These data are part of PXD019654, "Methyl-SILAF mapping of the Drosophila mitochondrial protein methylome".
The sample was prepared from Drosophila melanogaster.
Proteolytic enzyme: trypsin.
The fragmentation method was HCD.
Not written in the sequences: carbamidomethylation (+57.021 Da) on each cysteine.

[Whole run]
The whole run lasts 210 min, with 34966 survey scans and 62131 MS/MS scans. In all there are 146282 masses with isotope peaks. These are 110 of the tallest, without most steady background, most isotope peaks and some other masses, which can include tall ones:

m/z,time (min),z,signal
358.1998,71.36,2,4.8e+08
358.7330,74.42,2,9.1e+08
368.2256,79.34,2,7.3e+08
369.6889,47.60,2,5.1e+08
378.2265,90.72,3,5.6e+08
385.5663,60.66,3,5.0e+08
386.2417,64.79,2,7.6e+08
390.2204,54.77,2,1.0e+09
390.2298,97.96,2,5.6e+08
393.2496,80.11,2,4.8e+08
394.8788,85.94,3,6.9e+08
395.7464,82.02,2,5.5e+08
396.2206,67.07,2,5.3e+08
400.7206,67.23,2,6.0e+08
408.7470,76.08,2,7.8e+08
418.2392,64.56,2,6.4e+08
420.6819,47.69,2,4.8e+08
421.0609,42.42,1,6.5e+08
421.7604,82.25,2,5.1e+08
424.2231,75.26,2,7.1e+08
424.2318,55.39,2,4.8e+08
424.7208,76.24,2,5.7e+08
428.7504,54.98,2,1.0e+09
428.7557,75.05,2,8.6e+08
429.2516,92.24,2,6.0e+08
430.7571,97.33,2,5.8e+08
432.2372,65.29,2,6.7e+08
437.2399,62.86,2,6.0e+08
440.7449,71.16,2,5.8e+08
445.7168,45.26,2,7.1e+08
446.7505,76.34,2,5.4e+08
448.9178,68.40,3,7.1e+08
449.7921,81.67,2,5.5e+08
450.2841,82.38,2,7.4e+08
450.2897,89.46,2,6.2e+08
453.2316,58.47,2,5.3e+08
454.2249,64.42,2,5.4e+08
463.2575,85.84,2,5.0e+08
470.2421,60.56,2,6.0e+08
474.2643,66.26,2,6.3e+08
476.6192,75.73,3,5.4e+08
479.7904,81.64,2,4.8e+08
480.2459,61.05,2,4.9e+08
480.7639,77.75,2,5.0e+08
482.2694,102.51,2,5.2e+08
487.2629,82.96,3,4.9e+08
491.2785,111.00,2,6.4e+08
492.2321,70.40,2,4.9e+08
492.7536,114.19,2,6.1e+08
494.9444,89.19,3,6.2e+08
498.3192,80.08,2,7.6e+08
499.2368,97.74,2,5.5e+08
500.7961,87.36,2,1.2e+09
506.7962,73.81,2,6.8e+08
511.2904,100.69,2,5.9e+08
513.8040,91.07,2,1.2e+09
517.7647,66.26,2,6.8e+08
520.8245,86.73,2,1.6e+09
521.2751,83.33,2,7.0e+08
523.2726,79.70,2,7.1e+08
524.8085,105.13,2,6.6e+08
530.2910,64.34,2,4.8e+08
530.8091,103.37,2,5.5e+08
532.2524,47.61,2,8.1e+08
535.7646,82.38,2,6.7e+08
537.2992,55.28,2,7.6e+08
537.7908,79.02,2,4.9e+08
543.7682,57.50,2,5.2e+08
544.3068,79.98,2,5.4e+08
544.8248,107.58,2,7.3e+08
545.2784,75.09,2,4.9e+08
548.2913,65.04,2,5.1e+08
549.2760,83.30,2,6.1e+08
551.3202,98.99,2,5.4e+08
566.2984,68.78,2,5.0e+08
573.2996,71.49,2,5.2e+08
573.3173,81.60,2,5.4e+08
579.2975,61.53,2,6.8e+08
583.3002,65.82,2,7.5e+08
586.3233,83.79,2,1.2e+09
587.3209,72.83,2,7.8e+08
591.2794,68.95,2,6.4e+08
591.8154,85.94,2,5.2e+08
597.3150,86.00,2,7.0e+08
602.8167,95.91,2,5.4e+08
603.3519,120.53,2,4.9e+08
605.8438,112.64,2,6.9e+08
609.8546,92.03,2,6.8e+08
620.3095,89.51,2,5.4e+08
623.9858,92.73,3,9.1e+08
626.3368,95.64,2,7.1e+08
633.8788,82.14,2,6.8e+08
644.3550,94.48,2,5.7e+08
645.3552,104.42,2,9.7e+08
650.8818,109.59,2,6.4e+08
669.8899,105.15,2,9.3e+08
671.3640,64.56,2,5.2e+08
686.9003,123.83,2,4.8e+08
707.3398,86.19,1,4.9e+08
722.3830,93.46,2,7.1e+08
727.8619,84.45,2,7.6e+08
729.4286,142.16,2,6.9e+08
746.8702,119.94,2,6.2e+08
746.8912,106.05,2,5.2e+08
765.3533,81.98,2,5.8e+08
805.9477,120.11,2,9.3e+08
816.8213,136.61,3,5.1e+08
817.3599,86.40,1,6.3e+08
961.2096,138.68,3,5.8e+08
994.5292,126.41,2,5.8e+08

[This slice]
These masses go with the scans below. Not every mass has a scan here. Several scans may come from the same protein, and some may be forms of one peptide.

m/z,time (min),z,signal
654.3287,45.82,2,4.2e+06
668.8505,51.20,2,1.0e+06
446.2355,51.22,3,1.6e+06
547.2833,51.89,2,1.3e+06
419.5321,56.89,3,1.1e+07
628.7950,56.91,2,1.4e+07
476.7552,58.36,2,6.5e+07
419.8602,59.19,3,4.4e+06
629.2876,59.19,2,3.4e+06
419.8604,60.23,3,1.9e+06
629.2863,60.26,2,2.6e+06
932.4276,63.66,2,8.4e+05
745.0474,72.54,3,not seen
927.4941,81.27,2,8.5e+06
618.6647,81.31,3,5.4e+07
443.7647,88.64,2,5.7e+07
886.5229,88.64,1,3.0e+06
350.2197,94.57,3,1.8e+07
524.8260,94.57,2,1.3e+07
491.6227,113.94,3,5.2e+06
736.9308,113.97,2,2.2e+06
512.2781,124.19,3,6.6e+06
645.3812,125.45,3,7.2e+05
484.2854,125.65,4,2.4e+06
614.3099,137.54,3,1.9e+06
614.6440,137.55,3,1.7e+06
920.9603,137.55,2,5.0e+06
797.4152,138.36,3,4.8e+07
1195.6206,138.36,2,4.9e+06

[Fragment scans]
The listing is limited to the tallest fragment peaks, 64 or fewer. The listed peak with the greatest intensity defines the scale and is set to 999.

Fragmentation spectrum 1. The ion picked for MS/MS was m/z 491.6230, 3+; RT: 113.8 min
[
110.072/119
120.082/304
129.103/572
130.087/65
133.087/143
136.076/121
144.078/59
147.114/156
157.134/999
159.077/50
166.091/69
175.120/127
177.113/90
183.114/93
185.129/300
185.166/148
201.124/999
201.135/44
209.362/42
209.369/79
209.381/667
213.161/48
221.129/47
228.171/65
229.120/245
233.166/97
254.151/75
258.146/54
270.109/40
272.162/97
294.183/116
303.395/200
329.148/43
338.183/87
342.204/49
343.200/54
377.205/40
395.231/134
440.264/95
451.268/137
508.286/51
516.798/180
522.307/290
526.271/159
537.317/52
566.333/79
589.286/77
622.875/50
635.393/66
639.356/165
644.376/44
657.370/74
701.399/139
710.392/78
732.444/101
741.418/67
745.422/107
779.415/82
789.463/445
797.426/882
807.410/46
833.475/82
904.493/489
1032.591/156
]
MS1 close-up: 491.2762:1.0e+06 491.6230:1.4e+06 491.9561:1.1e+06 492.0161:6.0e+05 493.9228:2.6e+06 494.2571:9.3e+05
Peptide call: DLIVKDGPLALYR
Estimated confidence: firm
Not ruled out: none close
Source protein: Congested-like trachea protein (colt, Q9VQG4)
Annotation: 136.08 is imm. Y | 175.12 is y1 | 201.12 is a2 | 229.12 is b2 | 270.11 is int(DGP) | 338.18 is y2 | 342.20 is b3 | 343.20 is int(VKD) | 451.27 is y3 | 508.29 is y9-17^2 | 516.80 is y9^2 | 522.31 is y4 | 566.33 is y10^2 | 622.88 is y11^2 | 635.39 is y5 | 732.44 is y6 | 741.42 is b7 | 789.46 is y7 | 904.49 is y8 | 1032.59 is y9

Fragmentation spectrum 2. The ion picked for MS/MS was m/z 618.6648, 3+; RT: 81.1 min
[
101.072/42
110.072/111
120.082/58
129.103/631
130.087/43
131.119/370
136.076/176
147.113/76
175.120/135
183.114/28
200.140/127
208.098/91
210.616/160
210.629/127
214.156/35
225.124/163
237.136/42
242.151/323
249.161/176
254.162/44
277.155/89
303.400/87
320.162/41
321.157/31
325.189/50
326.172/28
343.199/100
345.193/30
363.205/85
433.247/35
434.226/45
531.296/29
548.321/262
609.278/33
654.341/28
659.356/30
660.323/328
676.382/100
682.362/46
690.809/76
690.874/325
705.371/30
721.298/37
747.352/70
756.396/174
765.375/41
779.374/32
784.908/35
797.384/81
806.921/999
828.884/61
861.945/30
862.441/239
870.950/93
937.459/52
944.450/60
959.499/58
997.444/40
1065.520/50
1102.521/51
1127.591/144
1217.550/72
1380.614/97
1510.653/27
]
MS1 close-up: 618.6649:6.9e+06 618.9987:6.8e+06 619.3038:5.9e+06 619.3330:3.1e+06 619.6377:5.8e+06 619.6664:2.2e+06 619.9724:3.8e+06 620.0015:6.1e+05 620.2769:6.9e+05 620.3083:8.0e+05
Peptide call: LQTMPRPAPGEQPLYR
Estimated confidence: firm
Not ruled out: none close
Source protein: Congested-like trachea protein (colt, Q9VQG4)
Annotation: 101.07 is imm. Q | 136.08 is imm. Y | 175.12 is y1 | 214.16 is a2 | 225.12 is b2-17 | 242.15 is b2 | 249.16 is int(LY-28) | 254.16 is int(PR) | 277.16 is int(LY) | 321.16 is y2-17 | 325.19 is b3-18 | 326.17 is b3-17 | 343.20 is b3 | 531.30 is y4-17 | 548.32 is y4 | 659.36 is y5-17 | 676.38 is y5 | 682.36 is y12-17^2 | 690.87 is y12^2 | 756.40 is y13^2 | 806.92 is y14^2 | 861.95 is y15-18^2 | 862.44 is y7 | 870.95 is y15^2 | 959.50 is y8 | 1127.59 is y10
Likely co-fragmented peptide: AKYLYDSAFHPETGEK [z=3] - 147.11 is y1 | 200.14 is b2 | 363.21 is b3 | 434.23 is y4 | 660.32 is y6 | 797.38 is y7 | 944.45 is y8 | 1102.52 is y10 | 1217.55 is y11 | 1380.61 is y12

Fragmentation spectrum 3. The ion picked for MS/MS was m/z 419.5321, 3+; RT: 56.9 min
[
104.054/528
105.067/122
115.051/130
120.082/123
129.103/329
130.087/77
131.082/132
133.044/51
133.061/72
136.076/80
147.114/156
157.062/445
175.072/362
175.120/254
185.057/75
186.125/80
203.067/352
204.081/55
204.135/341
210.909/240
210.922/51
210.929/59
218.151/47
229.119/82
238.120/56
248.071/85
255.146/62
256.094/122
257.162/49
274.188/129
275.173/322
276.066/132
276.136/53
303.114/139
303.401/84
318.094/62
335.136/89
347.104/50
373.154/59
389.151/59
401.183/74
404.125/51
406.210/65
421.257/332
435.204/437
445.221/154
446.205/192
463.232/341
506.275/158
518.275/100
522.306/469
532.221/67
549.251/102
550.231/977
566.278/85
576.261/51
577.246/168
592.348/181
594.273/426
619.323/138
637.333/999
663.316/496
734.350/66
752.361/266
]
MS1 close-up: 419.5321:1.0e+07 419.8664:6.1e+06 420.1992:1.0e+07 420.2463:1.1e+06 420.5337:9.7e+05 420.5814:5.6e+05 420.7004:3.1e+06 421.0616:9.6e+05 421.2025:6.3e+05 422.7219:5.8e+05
Peptide call: KYNGMIDCAGK
Estimated confidence: firm
Not ruled out: none close
Source protein: Congested-like trachea protein (colt, Q9VQG4)
Annotation: 104.05 is imm. M | 129.10 is y1-18 | 130.09 is y1-17 | 133.04 is imm. C(cam) | 136.08 is imm. Y | 147.11 is y1 | 186.13 is y2-18 | 204.14 is y2 | 229.12 is int(ID) | 248.07 is int(DC-28) | 257.16 is y3-18 | 275.17 is y3 | 276.07 is int(DC) | 303.11 is int(NGM) | 335.14 is int(YNG) | 347.10 is int(DCA) | 389.15 is int(IDC) | 404.13 is int(DCAG) | 406.21 is b3 | 435.20 is y4 | 445.22 is b4-18 | 446.21 is b4-17 | 463.23 is b4 | 532.22 is y5-18 | 550.23 is y5 | 566.28 is a5 | 576.26 is b5-18 | 577.25 is b5-17 | 594.27 is b5 | 663.32 is y6

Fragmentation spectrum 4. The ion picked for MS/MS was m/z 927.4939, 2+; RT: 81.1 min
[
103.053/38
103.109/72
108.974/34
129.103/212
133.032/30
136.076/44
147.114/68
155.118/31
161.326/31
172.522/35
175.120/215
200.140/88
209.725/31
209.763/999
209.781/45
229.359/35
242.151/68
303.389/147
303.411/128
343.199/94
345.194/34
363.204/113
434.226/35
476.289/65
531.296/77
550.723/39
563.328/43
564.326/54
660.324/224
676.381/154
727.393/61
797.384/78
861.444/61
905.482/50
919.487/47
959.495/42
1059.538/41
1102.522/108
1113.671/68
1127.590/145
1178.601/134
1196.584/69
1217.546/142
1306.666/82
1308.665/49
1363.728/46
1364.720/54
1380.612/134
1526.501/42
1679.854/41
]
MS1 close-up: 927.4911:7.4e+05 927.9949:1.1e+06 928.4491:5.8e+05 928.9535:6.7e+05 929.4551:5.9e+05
The same neutral mass as scan 2, in a different charge state and at about the same time. Recurring here: that scan's b2, b3, y1, y5, y8 and y10.
Peptide call: LQTMPRPAPGEQPLYR
Estimated confidence: good
Not ruled out: none close
Source protein: Congested-like trachea protein (colt, Q9VQG4)
Annotation: 136.08 is imm. Y | 175.12 is y1 | 242.15 is b2 | 343.20 is b3 | 531.30 is y4-17 | 676.38 is y5 | 727.39 is b6 | 959.50 is y8 | 1127.59 is y10 | 1178.60 is b11 | 1306.67 is b12 | 1363.73 is y12-17 | 1364.72 is y12-17+i | 1679.85 is b15

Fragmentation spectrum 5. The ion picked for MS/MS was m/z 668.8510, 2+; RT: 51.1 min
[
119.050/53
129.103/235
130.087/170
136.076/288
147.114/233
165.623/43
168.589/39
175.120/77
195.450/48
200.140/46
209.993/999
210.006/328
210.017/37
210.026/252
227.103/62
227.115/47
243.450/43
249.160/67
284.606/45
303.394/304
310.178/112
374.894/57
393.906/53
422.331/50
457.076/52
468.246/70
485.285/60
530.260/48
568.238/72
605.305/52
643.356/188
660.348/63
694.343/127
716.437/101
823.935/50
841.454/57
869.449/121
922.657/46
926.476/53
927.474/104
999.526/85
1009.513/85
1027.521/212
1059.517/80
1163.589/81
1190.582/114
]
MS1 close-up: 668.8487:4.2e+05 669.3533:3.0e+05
Peptide call: SRLQSAPEGTYK
Estimated confidence: firm
Not ruled out: none close
Source protein: Congested-like trachea protein (colt, Q9VQG4) (or a close relative)
Annotation: 129.10 is y1-18 | 130.09 is y1-17 | 136.08 is imm. Y | 147.11 is y1 | 227.12 is b2-17 | 310.18 is y2 | 468.25 is y4 | 485.29 is b4 | 643.36 is b6 | 694.34 is y6 | 841.45 is a8 | 869.45 is b8 | 926.48 is b9 | 999.53 is a10 | 1009.51 is b10-18 | 1027.52 is b10 | 1190.58 is b11

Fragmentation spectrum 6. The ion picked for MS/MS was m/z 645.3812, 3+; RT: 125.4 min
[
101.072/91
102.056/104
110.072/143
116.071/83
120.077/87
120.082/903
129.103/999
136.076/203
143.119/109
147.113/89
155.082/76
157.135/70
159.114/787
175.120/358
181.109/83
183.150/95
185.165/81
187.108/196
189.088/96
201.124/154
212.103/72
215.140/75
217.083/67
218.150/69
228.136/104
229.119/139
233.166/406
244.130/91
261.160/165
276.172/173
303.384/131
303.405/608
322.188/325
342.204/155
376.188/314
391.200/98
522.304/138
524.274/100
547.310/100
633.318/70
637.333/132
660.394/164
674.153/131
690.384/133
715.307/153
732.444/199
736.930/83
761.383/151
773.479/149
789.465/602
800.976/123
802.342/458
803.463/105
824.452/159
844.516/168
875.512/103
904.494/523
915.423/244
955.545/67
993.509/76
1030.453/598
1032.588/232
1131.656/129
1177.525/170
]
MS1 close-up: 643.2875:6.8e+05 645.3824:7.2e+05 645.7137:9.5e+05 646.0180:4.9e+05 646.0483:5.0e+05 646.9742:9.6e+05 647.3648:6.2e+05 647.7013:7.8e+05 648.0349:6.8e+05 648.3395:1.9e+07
Compared with scan 1, the neutral mass is about 461.27 Da heavier. Shared peaks include that scan's y1, y4, y6, y7, y8 and y9. Moved by the same mass: scan 1's b2 to 690.38 (b6 here), b3 to 803.46 (b7 here).
Peptide call: SVFKDLIVKDGPLALYR
Estimated confidence: firm
Not ruled out: none close
Source protein: Congested-like trachea protein (colt, Q9VQG4)
Annotation: 120.08 is imm. F | 136.08 is imm. Y | 159.11 is a2 | 175.12 is y1 | 187.11 is b2 | 342.20 is int(DLI) | 391.20 is int(FKD) | 522.30 is y4 | 690.38 is b6 | 732.44 is y6 | 736.93 is y13^2 | 789.47 is y7 | 800.98 is y14^2 | 803.46 is b7 | 904.49 is y8 | 1032.59 is y9 | 1131.66 is y10

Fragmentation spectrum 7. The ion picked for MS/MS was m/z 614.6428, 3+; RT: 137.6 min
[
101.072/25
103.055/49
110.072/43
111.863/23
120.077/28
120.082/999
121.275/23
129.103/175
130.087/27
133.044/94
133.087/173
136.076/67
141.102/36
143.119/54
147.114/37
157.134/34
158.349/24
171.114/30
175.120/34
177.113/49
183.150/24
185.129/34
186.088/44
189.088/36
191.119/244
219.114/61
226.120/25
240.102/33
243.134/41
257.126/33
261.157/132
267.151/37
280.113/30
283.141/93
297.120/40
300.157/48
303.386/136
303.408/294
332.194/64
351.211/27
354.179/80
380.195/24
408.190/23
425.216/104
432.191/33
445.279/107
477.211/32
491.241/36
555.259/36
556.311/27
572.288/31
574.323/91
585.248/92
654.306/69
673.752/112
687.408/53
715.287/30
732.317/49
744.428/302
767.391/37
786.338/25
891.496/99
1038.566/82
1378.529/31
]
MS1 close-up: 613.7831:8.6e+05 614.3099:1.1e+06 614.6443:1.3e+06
Peptide call: AFPANAACFFGIELANK via the M+1 peak
Estimated confidence: firm
Not ruled out: none close
Source protein: Congested-like trachea protein (colt, Q9VQG4)
Annotation: 120.08 is imm. F | 129.10 is y1-18 | 130.09 is y1-17 | 133.04 is imm. C(cam) | 143.12 is int(GI-28) | 147.11 is y1 | 157.13 is int(LA-28) | 171.11 is int(GI) | 185.13 is int(LA) | 186.09 is int(AN) | 191.12 is a2 | 219.11 is b2 | 243.13 is int(IE) | 257.13 is int(ANA) | 261.16 is y2 | 283.14 is int(PAN) | 300.16 is int(GIE) | 332.19 is y3 | 354.18 is int(PANA) | 425.22 is int(PANAA) | 445.28 is y4 | 555.26 is b6-17 | 556.31 is y5-18 | 572.29 is b6 | 574.32 is y5 | 585.25 is int(PANAAC) | 687.41 is y6 | 744.43 is y7 | 891.50 is y8 | 1038.57 is y9

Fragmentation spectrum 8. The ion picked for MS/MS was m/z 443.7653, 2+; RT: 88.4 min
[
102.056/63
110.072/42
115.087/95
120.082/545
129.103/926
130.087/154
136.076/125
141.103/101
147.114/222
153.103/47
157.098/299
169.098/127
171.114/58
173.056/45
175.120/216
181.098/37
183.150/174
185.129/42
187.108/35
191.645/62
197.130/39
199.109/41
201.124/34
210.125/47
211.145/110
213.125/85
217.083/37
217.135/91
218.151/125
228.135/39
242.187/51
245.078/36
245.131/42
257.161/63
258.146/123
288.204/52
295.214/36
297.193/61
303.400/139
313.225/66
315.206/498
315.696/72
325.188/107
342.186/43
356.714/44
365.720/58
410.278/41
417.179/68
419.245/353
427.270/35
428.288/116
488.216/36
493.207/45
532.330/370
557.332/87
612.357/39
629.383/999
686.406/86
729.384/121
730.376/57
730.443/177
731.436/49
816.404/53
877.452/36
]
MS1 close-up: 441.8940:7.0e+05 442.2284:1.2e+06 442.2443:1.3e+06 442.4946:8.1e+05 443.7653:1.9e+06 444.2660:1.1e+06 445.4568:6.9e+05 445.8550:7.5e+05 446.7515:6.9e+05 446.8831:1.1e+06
Peptide call: GVTPIMLR
Estimated confidence: firm
Not ruled out: none close
Source protein: Congested-like trachea protein (colt, Q9VQG4)
Annotation: 129.10 is a2 | 157.10 is b2 | 171.11 is int(TP-28) | 175.12 is y1 | 181.10 is int(TP-18) | 183.15 is int(PI-28) | 199.11 is int(TP) | 201.12 is int(VT) | 211.15 is int(PI) | 245.13 is int(IM) | 258.15 is b3 | 288.20 is y2 | 342.19 is int(PIM) | 356.71 is y6-18^2 | 365.72 is y6^2 | 419.25 is y3 | 532.33 is y4 | 612.36 is y5-17 | 629.38 is y5

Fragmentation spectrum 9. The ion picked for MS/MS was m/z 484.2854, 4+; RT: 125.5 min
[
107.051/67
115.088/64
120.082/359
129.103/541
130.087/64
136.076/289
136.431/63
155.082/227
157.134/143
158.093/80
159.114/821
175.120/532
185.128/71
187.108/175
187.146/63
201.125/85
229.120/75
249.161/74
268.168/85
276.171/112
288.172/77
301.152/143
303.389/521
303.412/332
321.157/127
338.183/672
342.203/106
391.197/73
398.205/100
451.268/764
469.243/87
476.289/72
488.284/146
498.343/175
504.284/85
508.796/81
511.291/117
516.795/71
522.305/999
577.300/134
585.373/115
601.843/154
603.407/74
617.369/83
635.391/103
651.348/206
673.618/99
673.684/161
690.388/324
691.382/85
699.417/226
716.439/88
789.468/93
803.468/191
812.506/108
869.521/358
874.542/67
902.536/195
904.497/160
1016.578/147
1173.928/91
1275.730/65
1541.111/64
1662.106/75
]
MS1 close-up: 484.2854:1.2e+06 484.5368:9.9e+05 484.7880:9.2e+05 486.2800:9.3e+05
Same neutral mass as scan 6, in a different charge state and at about the same time. Shared peaks include that scan's b2, b6, b7, y1, y4, y7 and y8.
Peptide call: SVFKDLIVKDGPLALYR
Estimated confidence: firm
Not ruled out: none close
Source protein: Congested-like trachea protein (colt, Q9VQG4)
Annotation: 120.08 is imm. F | 136.08 is imm. Y | 155.08 is int(GP) | 157.13 is int(LA-28) | 158.09 is y1-17 | 159.11 is a2 | 175.12 is y1 | 185.13 is int(LA) | 187.11 is b2 | 201.13 is int(DL-28) | 229.12 is int(DL) | 268.17 is int(GPL) | 276.17 is int(FK) | 301.15 is int(KDG) | 321.16 is y2-17 | 338.18 is y2 | 342.20 is int(DLI) | 391.20 is int(FKD) | 398.21 is int(KDGP) | 451.27 is y3 | 504.28 is int(FKDL) | 516.80 is y9^2 | 522.31 is y4 | 577.30 is b5 | 601.84 is b11^2 | 635.39 is y5 | 690.39 is b6 | 789.47 is y7 | 803.47 is b7 | 874.54 is a8 | 902.54 is b8 | 904.50 is y8

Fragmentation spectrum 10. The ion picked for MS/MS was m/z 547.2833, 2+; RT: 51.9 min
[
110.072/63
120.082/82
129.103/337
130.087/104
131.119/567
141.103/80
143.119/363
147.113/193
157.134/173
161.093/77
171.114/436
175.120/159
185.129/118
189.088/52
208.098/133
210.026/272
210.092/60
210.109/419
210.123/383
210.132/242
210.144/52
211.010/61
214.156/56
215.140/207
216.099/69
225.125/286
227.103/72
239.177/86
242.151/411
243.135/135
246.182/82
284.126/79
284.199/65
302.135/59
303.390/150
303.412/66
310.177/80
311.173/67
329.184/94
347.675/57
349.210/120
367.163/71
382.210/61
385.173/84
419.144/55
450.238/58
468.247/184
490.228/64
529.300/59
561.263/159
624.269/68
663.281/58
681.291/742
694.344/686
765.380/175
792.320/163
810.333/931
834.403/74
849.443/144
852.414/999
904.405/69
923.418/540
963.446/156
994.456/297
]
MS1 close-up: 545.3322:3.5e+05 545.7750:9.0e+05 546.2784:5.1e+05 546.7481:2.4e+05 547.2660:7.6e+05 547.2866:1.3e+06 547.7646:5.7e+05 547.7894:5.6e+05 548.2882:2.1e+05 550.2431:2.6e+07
Relative to scan 5, the neutral mass is about 243.14 Da lighter. Shared peaks include that scan's y1, y2, y4 and y6. Moved by the same mass: scan 5's b4 to 242.15 (b2 here).
Peptide call: LQSAPEGTYK
Estimated confidence: firm
Not ruled out: none close
Source protein: Congested-like trachea protein (colt, Q9VQG4) (or a close relative)
Annotation: 129.10 is y1-18 | 130.09 is y1-17 | 147.11 is y1 | 214.16 is a2 | 225.13 is b2-17 | 242.15 is b2 | 284.13 is int(PEG) | 310.18 is y2 | 311.17 is b3-18 | 329.18 is b3 | 347.68 is y6^2 | 382.21 is b4-18 | 385.17 is int(SAPE) | 450.24 is y4-18 | 468.25 is y4 | 694.34 is y6 | 765.38 is y7 | 834.40 is y8-18 | 852.41 is y8 | 963.45 is y9-17
Likely co-fragmented peptide: VAIEGCDTTK [z=2] - 171.11 is b2 | 284.20 is b3 | 349.21 is y3 | 624.27 is y5 | 681.29 is y6 | 810.33 is y7 | 923.42 is y8 | 994.46 is y9

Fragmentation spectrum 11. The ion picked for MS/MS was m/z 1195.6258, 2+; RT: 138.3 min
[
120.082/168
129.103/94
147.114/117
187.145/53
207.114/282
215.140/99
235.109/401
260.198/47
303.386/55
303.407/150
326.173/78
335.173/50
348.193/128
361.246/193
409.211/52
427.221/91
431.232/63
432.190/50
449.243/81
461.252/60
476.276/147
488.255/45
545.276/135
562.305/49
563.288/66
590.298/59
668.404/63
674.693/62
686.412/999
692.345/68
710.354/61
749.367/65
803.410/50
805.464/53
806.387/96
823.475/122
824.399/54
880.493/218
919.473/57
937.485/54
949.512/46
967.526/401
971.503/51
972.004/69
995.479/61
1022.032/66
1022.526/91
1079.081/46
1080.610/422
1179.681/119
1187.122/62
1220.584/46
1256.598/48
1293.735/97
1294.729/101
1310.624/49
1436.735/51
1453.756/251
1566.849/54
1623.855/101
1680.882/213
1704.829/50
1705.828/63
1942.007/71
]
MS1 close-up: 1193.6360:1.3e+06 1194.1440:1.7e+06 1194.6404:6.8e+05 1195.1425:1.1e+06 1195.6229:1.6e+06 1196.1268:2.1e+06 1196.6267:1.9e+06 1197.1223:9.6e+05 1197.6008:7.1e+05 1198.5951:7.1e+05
Peptide call: SFLTGGFGGICNVLSGHPLDTIK
Estimated confidence: good
Not ruled out: none close
Source protein: Congested-like trachea protein (colt, Q9VQG4)
Annotation: 120.08 is imm. F | 129.10 is y1-18 | 147.11 is y1 | 187.15 is int(LT-28) | 207.11 is a2 | 215.14 is int(LT) | 235.11 is b2 | 260.20 is y2 | 326.17 is int(PLD) | 348.19 is b3 | 361.25 is y3 | 427.22 is int(PLDT) | 431.23 is b4-18 | 449.24 is b4 | 476.28 is y4 | 488.26 is b5-18 | 545.28 is b6-18 | 563.29 is b6 | 668.40 is y6-18 | 686.41 is y6 | 692.35 is b7-18 | 710.35 is b7 | 749.37 is b8-18 | 805.46 is y7-18 | 806.39 is b9-18 | 823.48 is y7 | 824.40 is b9 | 880.49 is y8 | 919.47 is b10-18 | 937.49 is b10 | 949.51 is y9-18 | 967.53 is y9 | 971.50 is y19^2 | 972.00 is y19^2+i | 1022.03 is y20^2 | 1022.53 is y20^2+i | 1080.61 is y10 | 1179.68 is y11 | 1293.74 is y12 | 1294.73 is y12+i | 1310.62 is b13 | 1436.74 is y13-17 | 1453.76 is y13 | 1566.85 is y14 | 1623.86 is y15 | 1680.88 is y16 | 1704.83 is b17 | 1705.83 is b17+i | 1942.01 is y19

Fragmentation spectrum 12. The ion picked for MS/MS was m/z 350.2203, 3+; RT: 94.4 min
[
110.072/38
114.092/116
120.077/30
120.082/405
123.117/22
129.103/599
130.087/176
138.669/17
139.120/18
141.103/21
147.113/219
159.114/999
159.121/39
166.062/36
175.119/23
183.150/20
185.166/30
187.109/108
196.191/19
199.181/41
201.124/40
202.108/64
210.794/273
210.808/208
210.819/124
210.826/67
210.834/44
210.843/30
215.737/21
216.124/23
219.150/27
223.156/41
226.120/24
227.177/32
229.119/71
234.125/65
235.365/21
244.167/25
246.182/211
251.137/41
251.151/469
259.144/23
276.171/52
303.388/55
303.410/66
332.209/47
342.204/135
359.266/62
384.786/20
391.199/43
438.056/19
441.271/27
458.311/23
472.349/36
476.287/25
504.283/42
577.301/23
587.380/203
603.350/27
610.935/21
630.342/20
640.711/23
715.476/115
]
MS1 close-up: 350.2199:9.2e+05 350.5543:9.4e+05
Peptide call: SVFKDLIVK
Estimated confidence: firm
Not ruled out: none close
Source protein: Congested-like trachea protein (colt, Q9VQG4)
Annotation: 120.08 is imm. F | 129.10 is y1-18 | 130.09 is y1-17 | 147.11 is y1 | 159.11 is a2 | 187.11 is b2 | 199.18 is int(LI-28) | 201.12 is int(DL-28) | 227.18 is int(LI) | 229.12 is int(DL) | 246.18 is y2 | 276.17 is int(FK) | 342.20 is int(DLI) | 359.27 is y3 | 391.20 is int(FKD) | 441.27 is int(DLIV) | 472.35 is y4 | 504.28 is int(FKDL) | 577.30 is b5 | 587.38 is y5 | 715.48 is y6

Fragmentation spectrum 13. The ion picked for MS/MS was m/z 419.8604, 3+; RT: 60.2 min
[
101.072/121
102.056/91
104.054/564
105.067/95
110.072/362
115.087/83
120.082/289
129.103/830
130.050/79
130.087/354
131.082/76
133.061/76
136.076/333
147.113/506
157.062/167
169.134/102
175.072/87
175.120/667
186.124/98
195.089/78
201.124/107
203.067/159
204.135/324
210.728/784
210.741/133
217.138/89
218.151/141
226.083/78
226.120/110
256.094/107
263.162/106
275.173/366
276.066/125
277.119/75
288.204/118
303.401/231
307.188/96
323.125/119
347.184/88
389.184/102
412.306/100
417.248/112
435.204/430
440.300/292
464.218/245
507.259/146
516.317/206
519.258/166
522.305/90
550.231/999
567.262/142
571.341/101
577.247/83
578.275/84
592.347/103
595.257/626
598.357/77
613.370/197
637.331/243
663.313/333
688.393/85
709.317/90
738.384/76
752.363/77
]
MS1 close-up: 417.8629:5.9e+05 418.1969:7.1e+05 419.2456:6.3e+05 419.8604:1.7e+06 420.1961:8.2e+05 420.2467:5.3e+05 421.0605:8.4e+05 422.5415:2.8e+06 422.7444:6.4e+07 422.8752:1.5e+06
Against scan 3, the neutral mass is about 0.98 Da heavier. The peaks in common include that scan's y1, y2, y3, y4, y5 and y6. Shifted by that mass: that scan's b4 to 464.22, b5 to 595.26.
Peptide call: KYN[Deamidated]GMIDCAGK
Estimated confidence: good
Not ruled out: none close
Source protein: Congested-like trachea protein (colt, Q9VQG4)
Annotation: 104.05 is imm. M | 129.10 is y1-18 | 130.09 is y1-17 | 136.08 is imm. Y | 147.11 is y1 | 186.12 is y2-18 | 204.14 is y2 | 275.17 is y3 | 389.18 is b3-18 | 435.20 is y4 | 464.22 is b4 | 550.23 is y5 | 567.26 is a5 | 577.25 is b5-18 | 595.26 is b5 | 663.31 is y6

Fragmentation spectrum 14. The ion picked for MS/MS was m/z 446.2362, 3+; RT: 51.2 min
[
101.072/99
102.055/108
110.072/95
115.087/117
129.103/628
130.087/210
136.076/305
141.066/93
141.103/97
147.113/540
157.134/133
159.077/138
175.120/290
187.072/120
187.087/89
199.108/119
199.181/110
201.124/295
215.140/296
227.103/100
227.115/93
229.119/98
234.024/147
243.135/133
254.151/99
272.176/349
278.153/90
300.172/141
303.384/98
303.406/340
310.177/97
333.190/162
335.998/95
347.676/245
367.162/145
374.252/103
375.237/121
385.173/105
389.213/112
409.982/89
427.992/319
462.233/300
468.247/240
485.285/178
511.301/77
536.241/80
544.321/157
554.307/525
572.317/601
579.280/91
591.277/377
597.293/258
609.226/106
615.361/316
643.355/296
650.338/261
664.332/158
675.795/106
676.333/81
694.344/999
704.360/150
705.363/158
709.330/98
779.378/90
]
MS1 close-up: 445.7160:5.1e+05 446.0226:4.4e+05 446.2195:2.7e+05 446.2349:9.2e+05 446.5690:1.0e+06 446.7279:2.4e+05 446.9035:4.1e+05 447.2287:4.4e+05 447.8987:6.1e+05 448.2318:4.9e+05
The same neutral mass as scan 5, at another charge and at about the same time. Shared peaks include scan 5's b4, b6, y1, y2, y4 and y6.
Peptide call: SRLQSAPEGTYK
Estimated confidence: firm
Not ruled out: none close
Source protein: Congested-like trachea protein (colt, Q9VQG4) (or a close relative)
Annotation: 101.07 is imm. Q | 102.06 is imm. E | 129.10 is y1-18 | 130.09 is y1-17 | 136.08 is imm. Y | 147.11 is y1 | 227.12 is b2-17 | 310.18 is y2 | 347.68 is y6^2 | 385.17 is int(SAPE) | 468.25 is y4 | 485.29 is b4 | 544.32 is a5 | 554.31 is b5-18 | 572.32 is b5 | 579.28 is y5-18 | 597.29 is y5 | 615.36 is a6 | 643.36 is b6 | 676.33 is y6-18 | 694.34 is y6
Likely co-fragmented peptide: ADLEETGR [z=2] - 175.12 is y1 | 187.07 is b2 | 333.19 is y3 | 462.23 is y4 | 591.28 is y5 | 704.36 is y6

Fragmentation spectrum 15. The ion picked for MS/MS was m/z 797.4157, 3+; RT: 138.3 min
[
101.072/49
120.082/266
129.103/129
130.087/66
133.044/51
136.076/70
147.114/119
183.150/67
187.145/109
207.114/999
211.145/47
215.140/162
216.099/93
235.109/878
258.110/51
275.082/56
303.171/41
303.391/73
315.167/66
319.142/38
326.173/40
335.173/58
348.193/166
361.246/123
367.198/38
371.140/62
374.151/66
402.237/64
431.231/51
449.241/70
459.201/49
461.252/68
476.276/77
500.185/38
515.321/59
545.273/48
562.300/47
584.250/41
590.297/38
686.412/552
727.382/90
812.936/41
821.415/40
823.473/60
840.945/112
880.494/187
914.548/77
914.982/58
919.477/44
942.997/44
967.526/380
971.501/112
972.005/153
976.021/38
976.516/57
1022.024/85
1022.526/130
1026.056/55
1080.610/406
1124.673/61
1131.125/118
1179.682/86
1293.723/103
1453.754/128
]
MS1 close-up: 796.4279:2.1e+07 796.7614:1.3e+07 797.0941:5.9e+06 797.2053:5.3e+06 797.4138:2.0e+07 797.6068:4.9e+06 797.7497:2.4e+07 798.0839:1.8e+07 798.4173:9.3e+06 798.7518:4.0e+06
Same neutral mass as scan 11, at another charge and at about the same time. Shared peaks include scan 11's y8, y9, y10, y11, y12, y13, y19^2 and y20^2.
Peptide call: SFLTGGFGGICNVLSGHPLDTIK
Estimated confidence: firm
Not ruled out: none close
Source protein: Congested-like trachea protein (colt, Q9VQG4)
Annotation: 120.08 is imm. F | 129.10 is y1-18 | 130.09 is y1-17 | 133.04 is imm. C(cam) | 147.11 is y1 | 183.15 is int(PL-28) | 187.15 is int(LT-28) | 207.11 is a2 | 211.15 is int(PL) | 215.14 is int(LT) | 216.10 is int(TGG) | 235.11 is b2 | 275.08 is int(CN) | 319.14 is int(GGFG) | 326.17 is int(PLD) | 348.19 is b3 | 361.25 is y3 | 374.15 is int(CNV) | 431.23 is b4-18 | 449.24 is b4 | 476.28 is y4 | 545.27 is b6-18 | 686.41 is y6 | 727.38 is y13^2 | 823.47 is y7 | 840.95 is y16^2 | 880.49 is y8 | 919.48 is b10-18 | 943.00 is y18^2 | 967.53 is y9 | 971.50 is y19^2 | 972.01 is y19^2+i | 1022.02 is y20^2 | 1022.53 is y20^2+i | 1080.61 is y10 | 1179.68 is y11 | 1293.72 is y12 | 1453.75 is y13

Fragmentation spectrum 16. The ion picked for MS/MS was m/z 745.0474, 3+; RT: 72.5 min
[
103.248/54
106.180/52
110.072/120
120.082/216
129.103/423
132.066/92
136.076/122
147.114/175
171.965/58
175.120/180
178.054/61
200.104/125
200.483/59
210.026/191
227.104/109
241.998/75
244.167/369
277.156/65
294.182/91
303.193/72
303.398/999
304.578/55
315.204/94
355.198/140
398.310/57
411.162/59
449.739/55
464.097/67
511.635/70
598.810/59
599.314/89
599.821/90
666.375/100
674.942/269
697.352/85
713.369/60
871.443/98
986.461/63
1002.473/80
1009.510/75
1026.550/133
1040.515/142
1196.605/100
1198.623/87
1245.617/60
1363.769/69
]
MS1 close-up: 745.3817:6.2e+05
Peptide call: none found

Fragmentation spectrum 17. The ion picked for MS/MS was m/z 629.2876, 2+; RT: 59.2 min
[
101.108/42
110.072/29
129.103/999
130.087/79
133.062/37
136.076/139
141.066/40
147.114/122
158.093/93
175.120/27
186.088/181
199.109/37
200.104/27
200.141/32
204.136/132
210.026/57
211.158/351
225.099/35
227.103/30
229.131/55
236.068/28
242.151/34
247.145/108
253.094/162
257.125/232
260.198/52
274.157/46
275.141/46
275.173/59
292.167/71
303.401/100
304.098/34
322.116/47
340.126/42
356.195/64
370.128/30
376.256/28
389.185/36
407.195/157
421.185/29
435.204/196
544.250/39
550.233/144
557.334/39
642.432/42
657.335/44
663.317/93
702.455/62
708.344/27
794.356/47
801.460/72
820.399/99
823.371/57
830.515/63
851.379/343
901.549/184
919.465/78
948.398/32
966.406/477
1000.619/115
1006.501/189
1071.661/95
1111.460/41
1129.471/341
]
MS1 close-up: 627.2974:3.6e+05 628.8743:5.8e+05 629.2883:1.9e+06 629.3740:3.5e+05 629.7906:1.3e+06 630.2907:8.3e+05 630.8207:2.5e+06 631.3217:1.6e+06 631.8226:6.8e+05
The same neutral mass as scan 13, in a different charge state. Shared peaks include that scan's y1, y2, y3, y4, y5 and y6.
Peptide call: KYN[Deamidated]GMIDCAGK
Estimated confidence: firm
Not ruled out: none close
Source protein: Congested-like trachea protein (colt, Q9VQG4)
Annotation: 101.11 is a1 | 129.10 is y1-18 | 130.09 is y1-17 | 136.08 is imm. Y | 147.11 is y1 | 204.14 is y2 | 274.16 is b2-18 | 275.14 is b2-17 | 275.17 is y3 | 292.17 is b2 | 304.10 is int(N[Deamidated]GM) | 389.19 is b3-18 | 407.20 is b3 | 435.20 is y4 | 550.23 is y5 | 663.32 is y6 | 708.34 is b6 | 794.36 is y7 | 823.37 is b7 | 851.38 is y8 | 948.40 is y9-18 | 966.41 is y9 | 1111.46 is b10 | 1129.47 is y10

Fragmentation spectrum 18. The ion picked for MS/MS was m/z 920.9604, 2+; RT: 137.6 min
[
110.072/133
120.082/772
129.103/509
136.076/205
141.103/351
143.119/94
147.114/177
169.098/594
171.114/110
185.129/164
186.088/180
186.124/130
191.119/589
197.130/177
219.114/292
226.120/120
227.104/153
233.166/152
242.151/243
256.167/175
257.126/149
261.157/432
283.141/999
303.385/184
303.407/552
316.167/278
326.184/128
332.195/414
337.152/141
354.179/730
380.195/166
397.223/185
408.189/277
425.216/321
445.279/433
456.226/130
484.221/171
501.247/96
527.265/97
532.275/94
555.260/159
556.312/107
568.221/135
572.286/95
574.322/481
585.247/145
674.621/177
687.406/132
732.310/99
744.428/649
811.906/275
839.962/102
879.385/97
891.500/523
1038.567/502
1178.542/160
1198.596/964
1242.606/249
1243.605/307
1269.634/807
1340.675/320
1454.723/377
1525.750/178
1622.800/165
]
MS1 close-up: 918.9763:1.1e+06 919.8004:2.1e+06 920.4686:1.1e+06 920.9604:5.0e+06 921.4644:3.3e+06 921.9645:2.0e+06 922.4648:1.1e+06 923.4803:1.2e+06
Peptide call: AFPANAACFFGIELANK
Estimated confidence: firm
Not ruled out: none close
Source protein: Congested-like trachea protein (colt, Q9VQG4)
Annotation: 120.08 is imm. F | 129.10 is y1-18 | 141.10 is int(PA-28) | 143.12 is int(GI-28) | 147.11 is y1 | 169.10 is int(PA) | 171.11 is int(GI) | 185.13 is int(LA) | 186.09 is int(AN) | 191.12 is a2 | 219.11 is b2 | 257.13 is int(ANA) | 261.16 is y2 | 283.14 is int(PAN) | 316.17 is b3 | 332.20 is y3 | 354.18 is int(PANA) | 425.22 is int(PANAA) | 445.28 is y4 | 484.22 is b5-17 | 501.25 is b5 | 555.26 is b6-17 | 556.31 is y5-18 | 572.29 is b6 | 574.32 is y5 | 585.25 is int(PANAAC) | 687.41 is y6 | 744.43 is y7 | 811.91 is y15^2 | 891.50 is y8 | 1038.57 is y9 | 1198.60 is y10 | 1269.63 is y11 | 1340.68 is y12 | 1454.72 is y13 | 1525.75 is y14 | 1622.80 is y15

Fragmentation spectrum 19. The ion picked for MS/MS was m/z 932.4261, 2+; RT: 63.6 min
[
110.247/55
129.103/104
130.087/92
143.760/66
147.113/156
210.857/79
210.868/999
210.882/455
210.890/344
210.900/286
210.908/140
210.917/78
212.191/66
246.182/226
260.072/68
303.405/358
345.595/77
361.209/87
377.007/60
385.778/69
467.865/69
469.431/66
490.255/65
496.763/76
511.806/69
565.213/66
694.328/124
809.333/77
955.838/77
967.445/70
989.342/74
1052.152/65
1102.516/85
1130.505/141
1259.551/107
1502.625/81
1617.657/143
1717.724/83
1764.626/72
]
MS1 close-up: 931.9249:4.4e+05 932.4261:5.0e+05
Peptide call: unknown

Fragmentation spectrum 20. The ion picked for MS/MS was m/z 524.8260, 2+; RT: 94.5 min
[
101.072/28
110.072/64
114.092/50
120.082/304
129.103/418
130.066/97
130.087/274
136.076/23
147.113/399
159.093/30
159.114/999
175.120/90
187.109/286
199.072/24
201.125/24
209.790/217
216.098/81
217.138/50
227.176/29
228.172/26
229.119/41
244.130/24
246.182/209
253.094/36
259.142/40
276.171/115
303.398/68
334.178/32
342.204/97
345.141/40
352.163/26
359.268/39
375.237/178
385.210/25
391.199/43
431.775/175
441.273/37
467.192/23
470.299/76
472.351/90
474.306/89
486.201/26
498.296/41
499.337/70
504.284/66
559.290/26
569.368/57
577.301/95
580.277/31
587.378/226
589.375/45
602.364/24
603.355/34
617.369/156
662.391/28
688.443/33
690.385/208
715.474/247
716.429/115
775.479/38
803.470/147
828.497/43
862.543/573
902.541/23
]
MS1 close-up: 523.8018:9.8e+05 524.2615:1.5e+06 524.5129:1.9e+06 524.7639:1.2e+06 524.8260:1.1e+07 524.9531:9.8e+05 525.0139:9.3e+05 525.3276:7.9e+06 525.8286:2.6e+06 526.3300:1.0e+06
The same neutral mass as scan 12, at another charge and at about the same time. Shared peaks include scan 12's b2, b5, y1, y2, y3, y4, y5 and y6.
Peptide call: SVFKDLIVK
Estimated confidence: firm
Not ruled out: none close
Source protein: Congested-like trachea protein (colt, Q9VQG4)
Annotation: 120.08 is imm. F | 129.10 is y1-18 | 130.09 is y1-17 | 147.11 is y1 | 159.11 is a2 | 187.11 is b2 | 201.13 is int(DL-28) | 227.18 is int(LI) | 228.17 is y2-18 | 229.12 is int(DL) | 244.13 is int(KD) | 246.18 is y2 | 276.17 is int(FK) | 334.18 is b3 | 342.20 is int(DLI) | 359.27 is y3 | 391.20 is int(FKD) | 431.78 is y7^2 | 441.27 is int(DLIV) | 470.30 is int(KDLI) | 472.35 is y4 | 504.28 is int(FKDL) | 559.29 is b5-18 | 569.37 is y5-18 | 577.30 is b5 | 587.38 is y5 | 662.39 is a6 | 690.39 is b6 | 715.47 is y6 | 775.48 is a7 | 803.47 is b7 | 862.54 is y7 | 902.54 is b8

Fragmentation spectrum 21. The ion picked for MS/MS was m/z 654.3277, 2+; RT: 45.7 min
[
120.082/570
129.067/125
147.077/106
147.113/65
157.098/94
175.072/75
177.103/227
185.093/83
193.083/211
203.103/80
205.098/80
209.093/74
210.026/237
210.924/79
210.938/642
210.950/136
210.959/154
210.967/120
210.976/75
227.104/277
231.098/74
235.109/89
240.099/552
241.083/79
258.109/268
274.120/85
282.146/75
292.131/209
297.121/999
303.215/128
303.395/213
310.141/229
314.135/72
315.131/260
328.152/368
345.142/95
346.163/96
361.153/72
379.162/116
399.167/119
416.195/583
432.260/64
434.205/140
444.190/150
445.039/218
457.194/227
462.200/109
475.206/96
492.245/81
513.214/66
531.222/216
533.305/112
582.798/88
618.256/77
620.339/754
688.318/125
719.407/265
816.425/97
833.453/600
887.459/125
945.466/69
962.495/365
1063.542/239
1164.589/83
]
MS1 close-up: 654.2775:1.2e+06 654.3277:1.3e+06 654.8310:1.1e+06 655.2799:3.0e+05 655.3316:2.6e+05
Peptide call: [Acetyl]-TTTENVSTERK
Estimated confidence: firm
Not ruled out: none close
Source protein: Congested-like trachea protein (colt, Q9VQG4)
Annotation: 147.11 is y1 | 227.10 is b2-18 | 303.22 is y2 | 328.15 is b3-18 | 345.14 is int(TEN) | 346.16 is b3 | 432.26 is y3 | 457.19 is b4-18 | 475.21 is b4 | 533.31 is y4 | 582.80 is y10^2 | 620.34 is y5 | 688.32 is b6 | 719.41 is y6 | 816.43 is y7-17 | 833.45 is y7 | 945.47 is y8-17 | 962.50 is y8 | 1063.54 is y9 | 1164.59 is y10

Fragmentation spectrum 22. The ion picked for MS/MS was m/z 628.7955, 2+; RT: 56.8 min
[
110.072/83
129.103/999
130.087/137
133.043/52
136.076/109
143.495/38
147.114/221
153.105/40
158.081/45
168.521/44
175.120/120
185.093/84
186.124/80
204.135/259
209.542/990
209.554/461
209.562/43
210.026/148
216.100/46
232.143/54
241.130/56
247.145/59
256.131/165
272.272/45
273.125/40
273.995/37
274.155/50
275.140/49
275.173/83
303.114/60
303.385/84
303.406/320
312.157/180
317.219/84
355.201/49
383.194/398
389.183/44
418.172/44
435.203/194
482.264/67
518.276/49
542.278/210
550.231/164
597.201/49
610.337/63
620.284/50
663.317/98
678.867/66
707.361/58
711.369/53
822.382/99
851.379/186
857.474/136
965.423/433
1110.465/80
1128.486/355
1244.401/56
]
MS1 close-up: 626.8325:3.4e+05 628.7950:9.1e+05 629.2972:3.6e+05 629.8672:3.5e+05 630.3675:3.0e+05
Same neutral mass as scan 3, at another charge and at about the same time. Recurring here: scan 3's y1, y2, y3, y4, y5 and y6.
Peptide call: KYNGMIDCAGK
Estimated confidence: firm
Not ruled out: none close
Source protein: Congested-like trachea protein (colt, Q9VQG4)
Annotation: 129.10 is y1-18 | 130.09 is y1-17 | 133.04 is imm. C(cam) | 136.08 is imm. Y | 147.11 is y1 | 186.12 is y2-18 | 204.14 is y2 | 274.16 is b2-18 | 275.14 is b2-17 | 275.17 is y3 | 303.11 is int(NGM) | 389.18 is b3-17 | 435.20 is y4 | 550.23 is y5 | 620.28 is prec-17^2 | 663.32 is y6 | 707.36 is b6 | 822.38 is b7 | 851.38 is y8 | 965.42 is y9 | 1128.49 is y10

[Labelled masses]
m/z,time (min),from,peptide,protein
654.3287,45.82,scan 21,[Acetyl]-TTTENVSTERK,colt
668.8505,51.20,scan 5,SRLQSAPEGTYK,colt (or a close relative)
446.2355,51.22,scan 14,SRLQSAPEGTYK,colt (or a close relative)
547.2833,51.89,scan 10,LQSAPEGTYK,colt (or a close relative)
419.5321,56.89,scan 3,KYNGMIDCAGK,colt
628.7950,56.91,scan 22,KYNGMIDCAGK,colt
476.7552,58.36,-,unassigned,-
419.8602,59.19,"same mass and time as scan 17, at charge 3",KYN[Deamidated]GMIDCAGK,colt
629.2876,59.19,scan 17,KYN[Deamidated]GMIDCAGK,colt
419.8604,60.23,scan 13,KYN[Deamidated]GMIDCAGK,colt
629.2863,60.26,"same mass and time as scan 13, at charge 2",KYN[Deamidated]GMIDCAGK,colt
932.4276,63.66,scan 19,unassigned,-
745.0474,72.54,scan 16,unassigned,-
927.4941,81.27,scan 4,LQTMPRPAPGEQPLYR,colt
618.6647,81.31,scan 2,LQTMPRPAPGEQPLYR,colt
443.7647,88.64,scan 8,GVTPIMLR,colt
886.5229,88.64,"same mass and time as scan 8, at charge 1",GVTPIMLR,colt
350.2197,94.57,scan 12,SVFKDLIVK,colt
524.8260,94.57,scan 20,SVFKDLIVK,colt
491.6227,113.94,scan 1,DLIVKDGPLALYR,colt
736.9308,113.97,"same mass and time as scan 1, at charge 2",DLIVKDGPLALYR,colt
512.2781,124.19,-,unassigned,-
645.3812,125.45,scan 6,SVFKDLIVKDGPLALYR,colt
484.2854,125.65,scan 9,SVFKDLIVKDGPLALYR,colt
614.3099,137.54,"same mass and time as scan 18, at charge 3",AFPANAACFFGIELANK,colt
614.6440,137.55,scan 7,AFPANAACFFGIELANK via the M+1 peak,colt
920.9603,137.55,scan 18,AFPANAACFFGIELANK,colt
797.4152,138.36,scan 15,SFLTGGFGGICNVLSGHPLDTIK,colt
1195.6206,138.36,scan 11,SFLTGGFGGICNVLSGHPLDTIK,colt

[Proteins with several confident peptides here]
- Scans 1, 2, 3, 4, 5, 6, 7, 8, 9, 10, 11, 12, 13, 14, 15, 17, 18, 20, 21 and 22: 11 peptides of Congested-like trachea protein (colt, Q9VQG4). These scans cover residues 2-12, 18-40, 43-58, 154-164, 240-251 and 256-297 of its 306 residues. 2 of the peptides could also come from a close relative.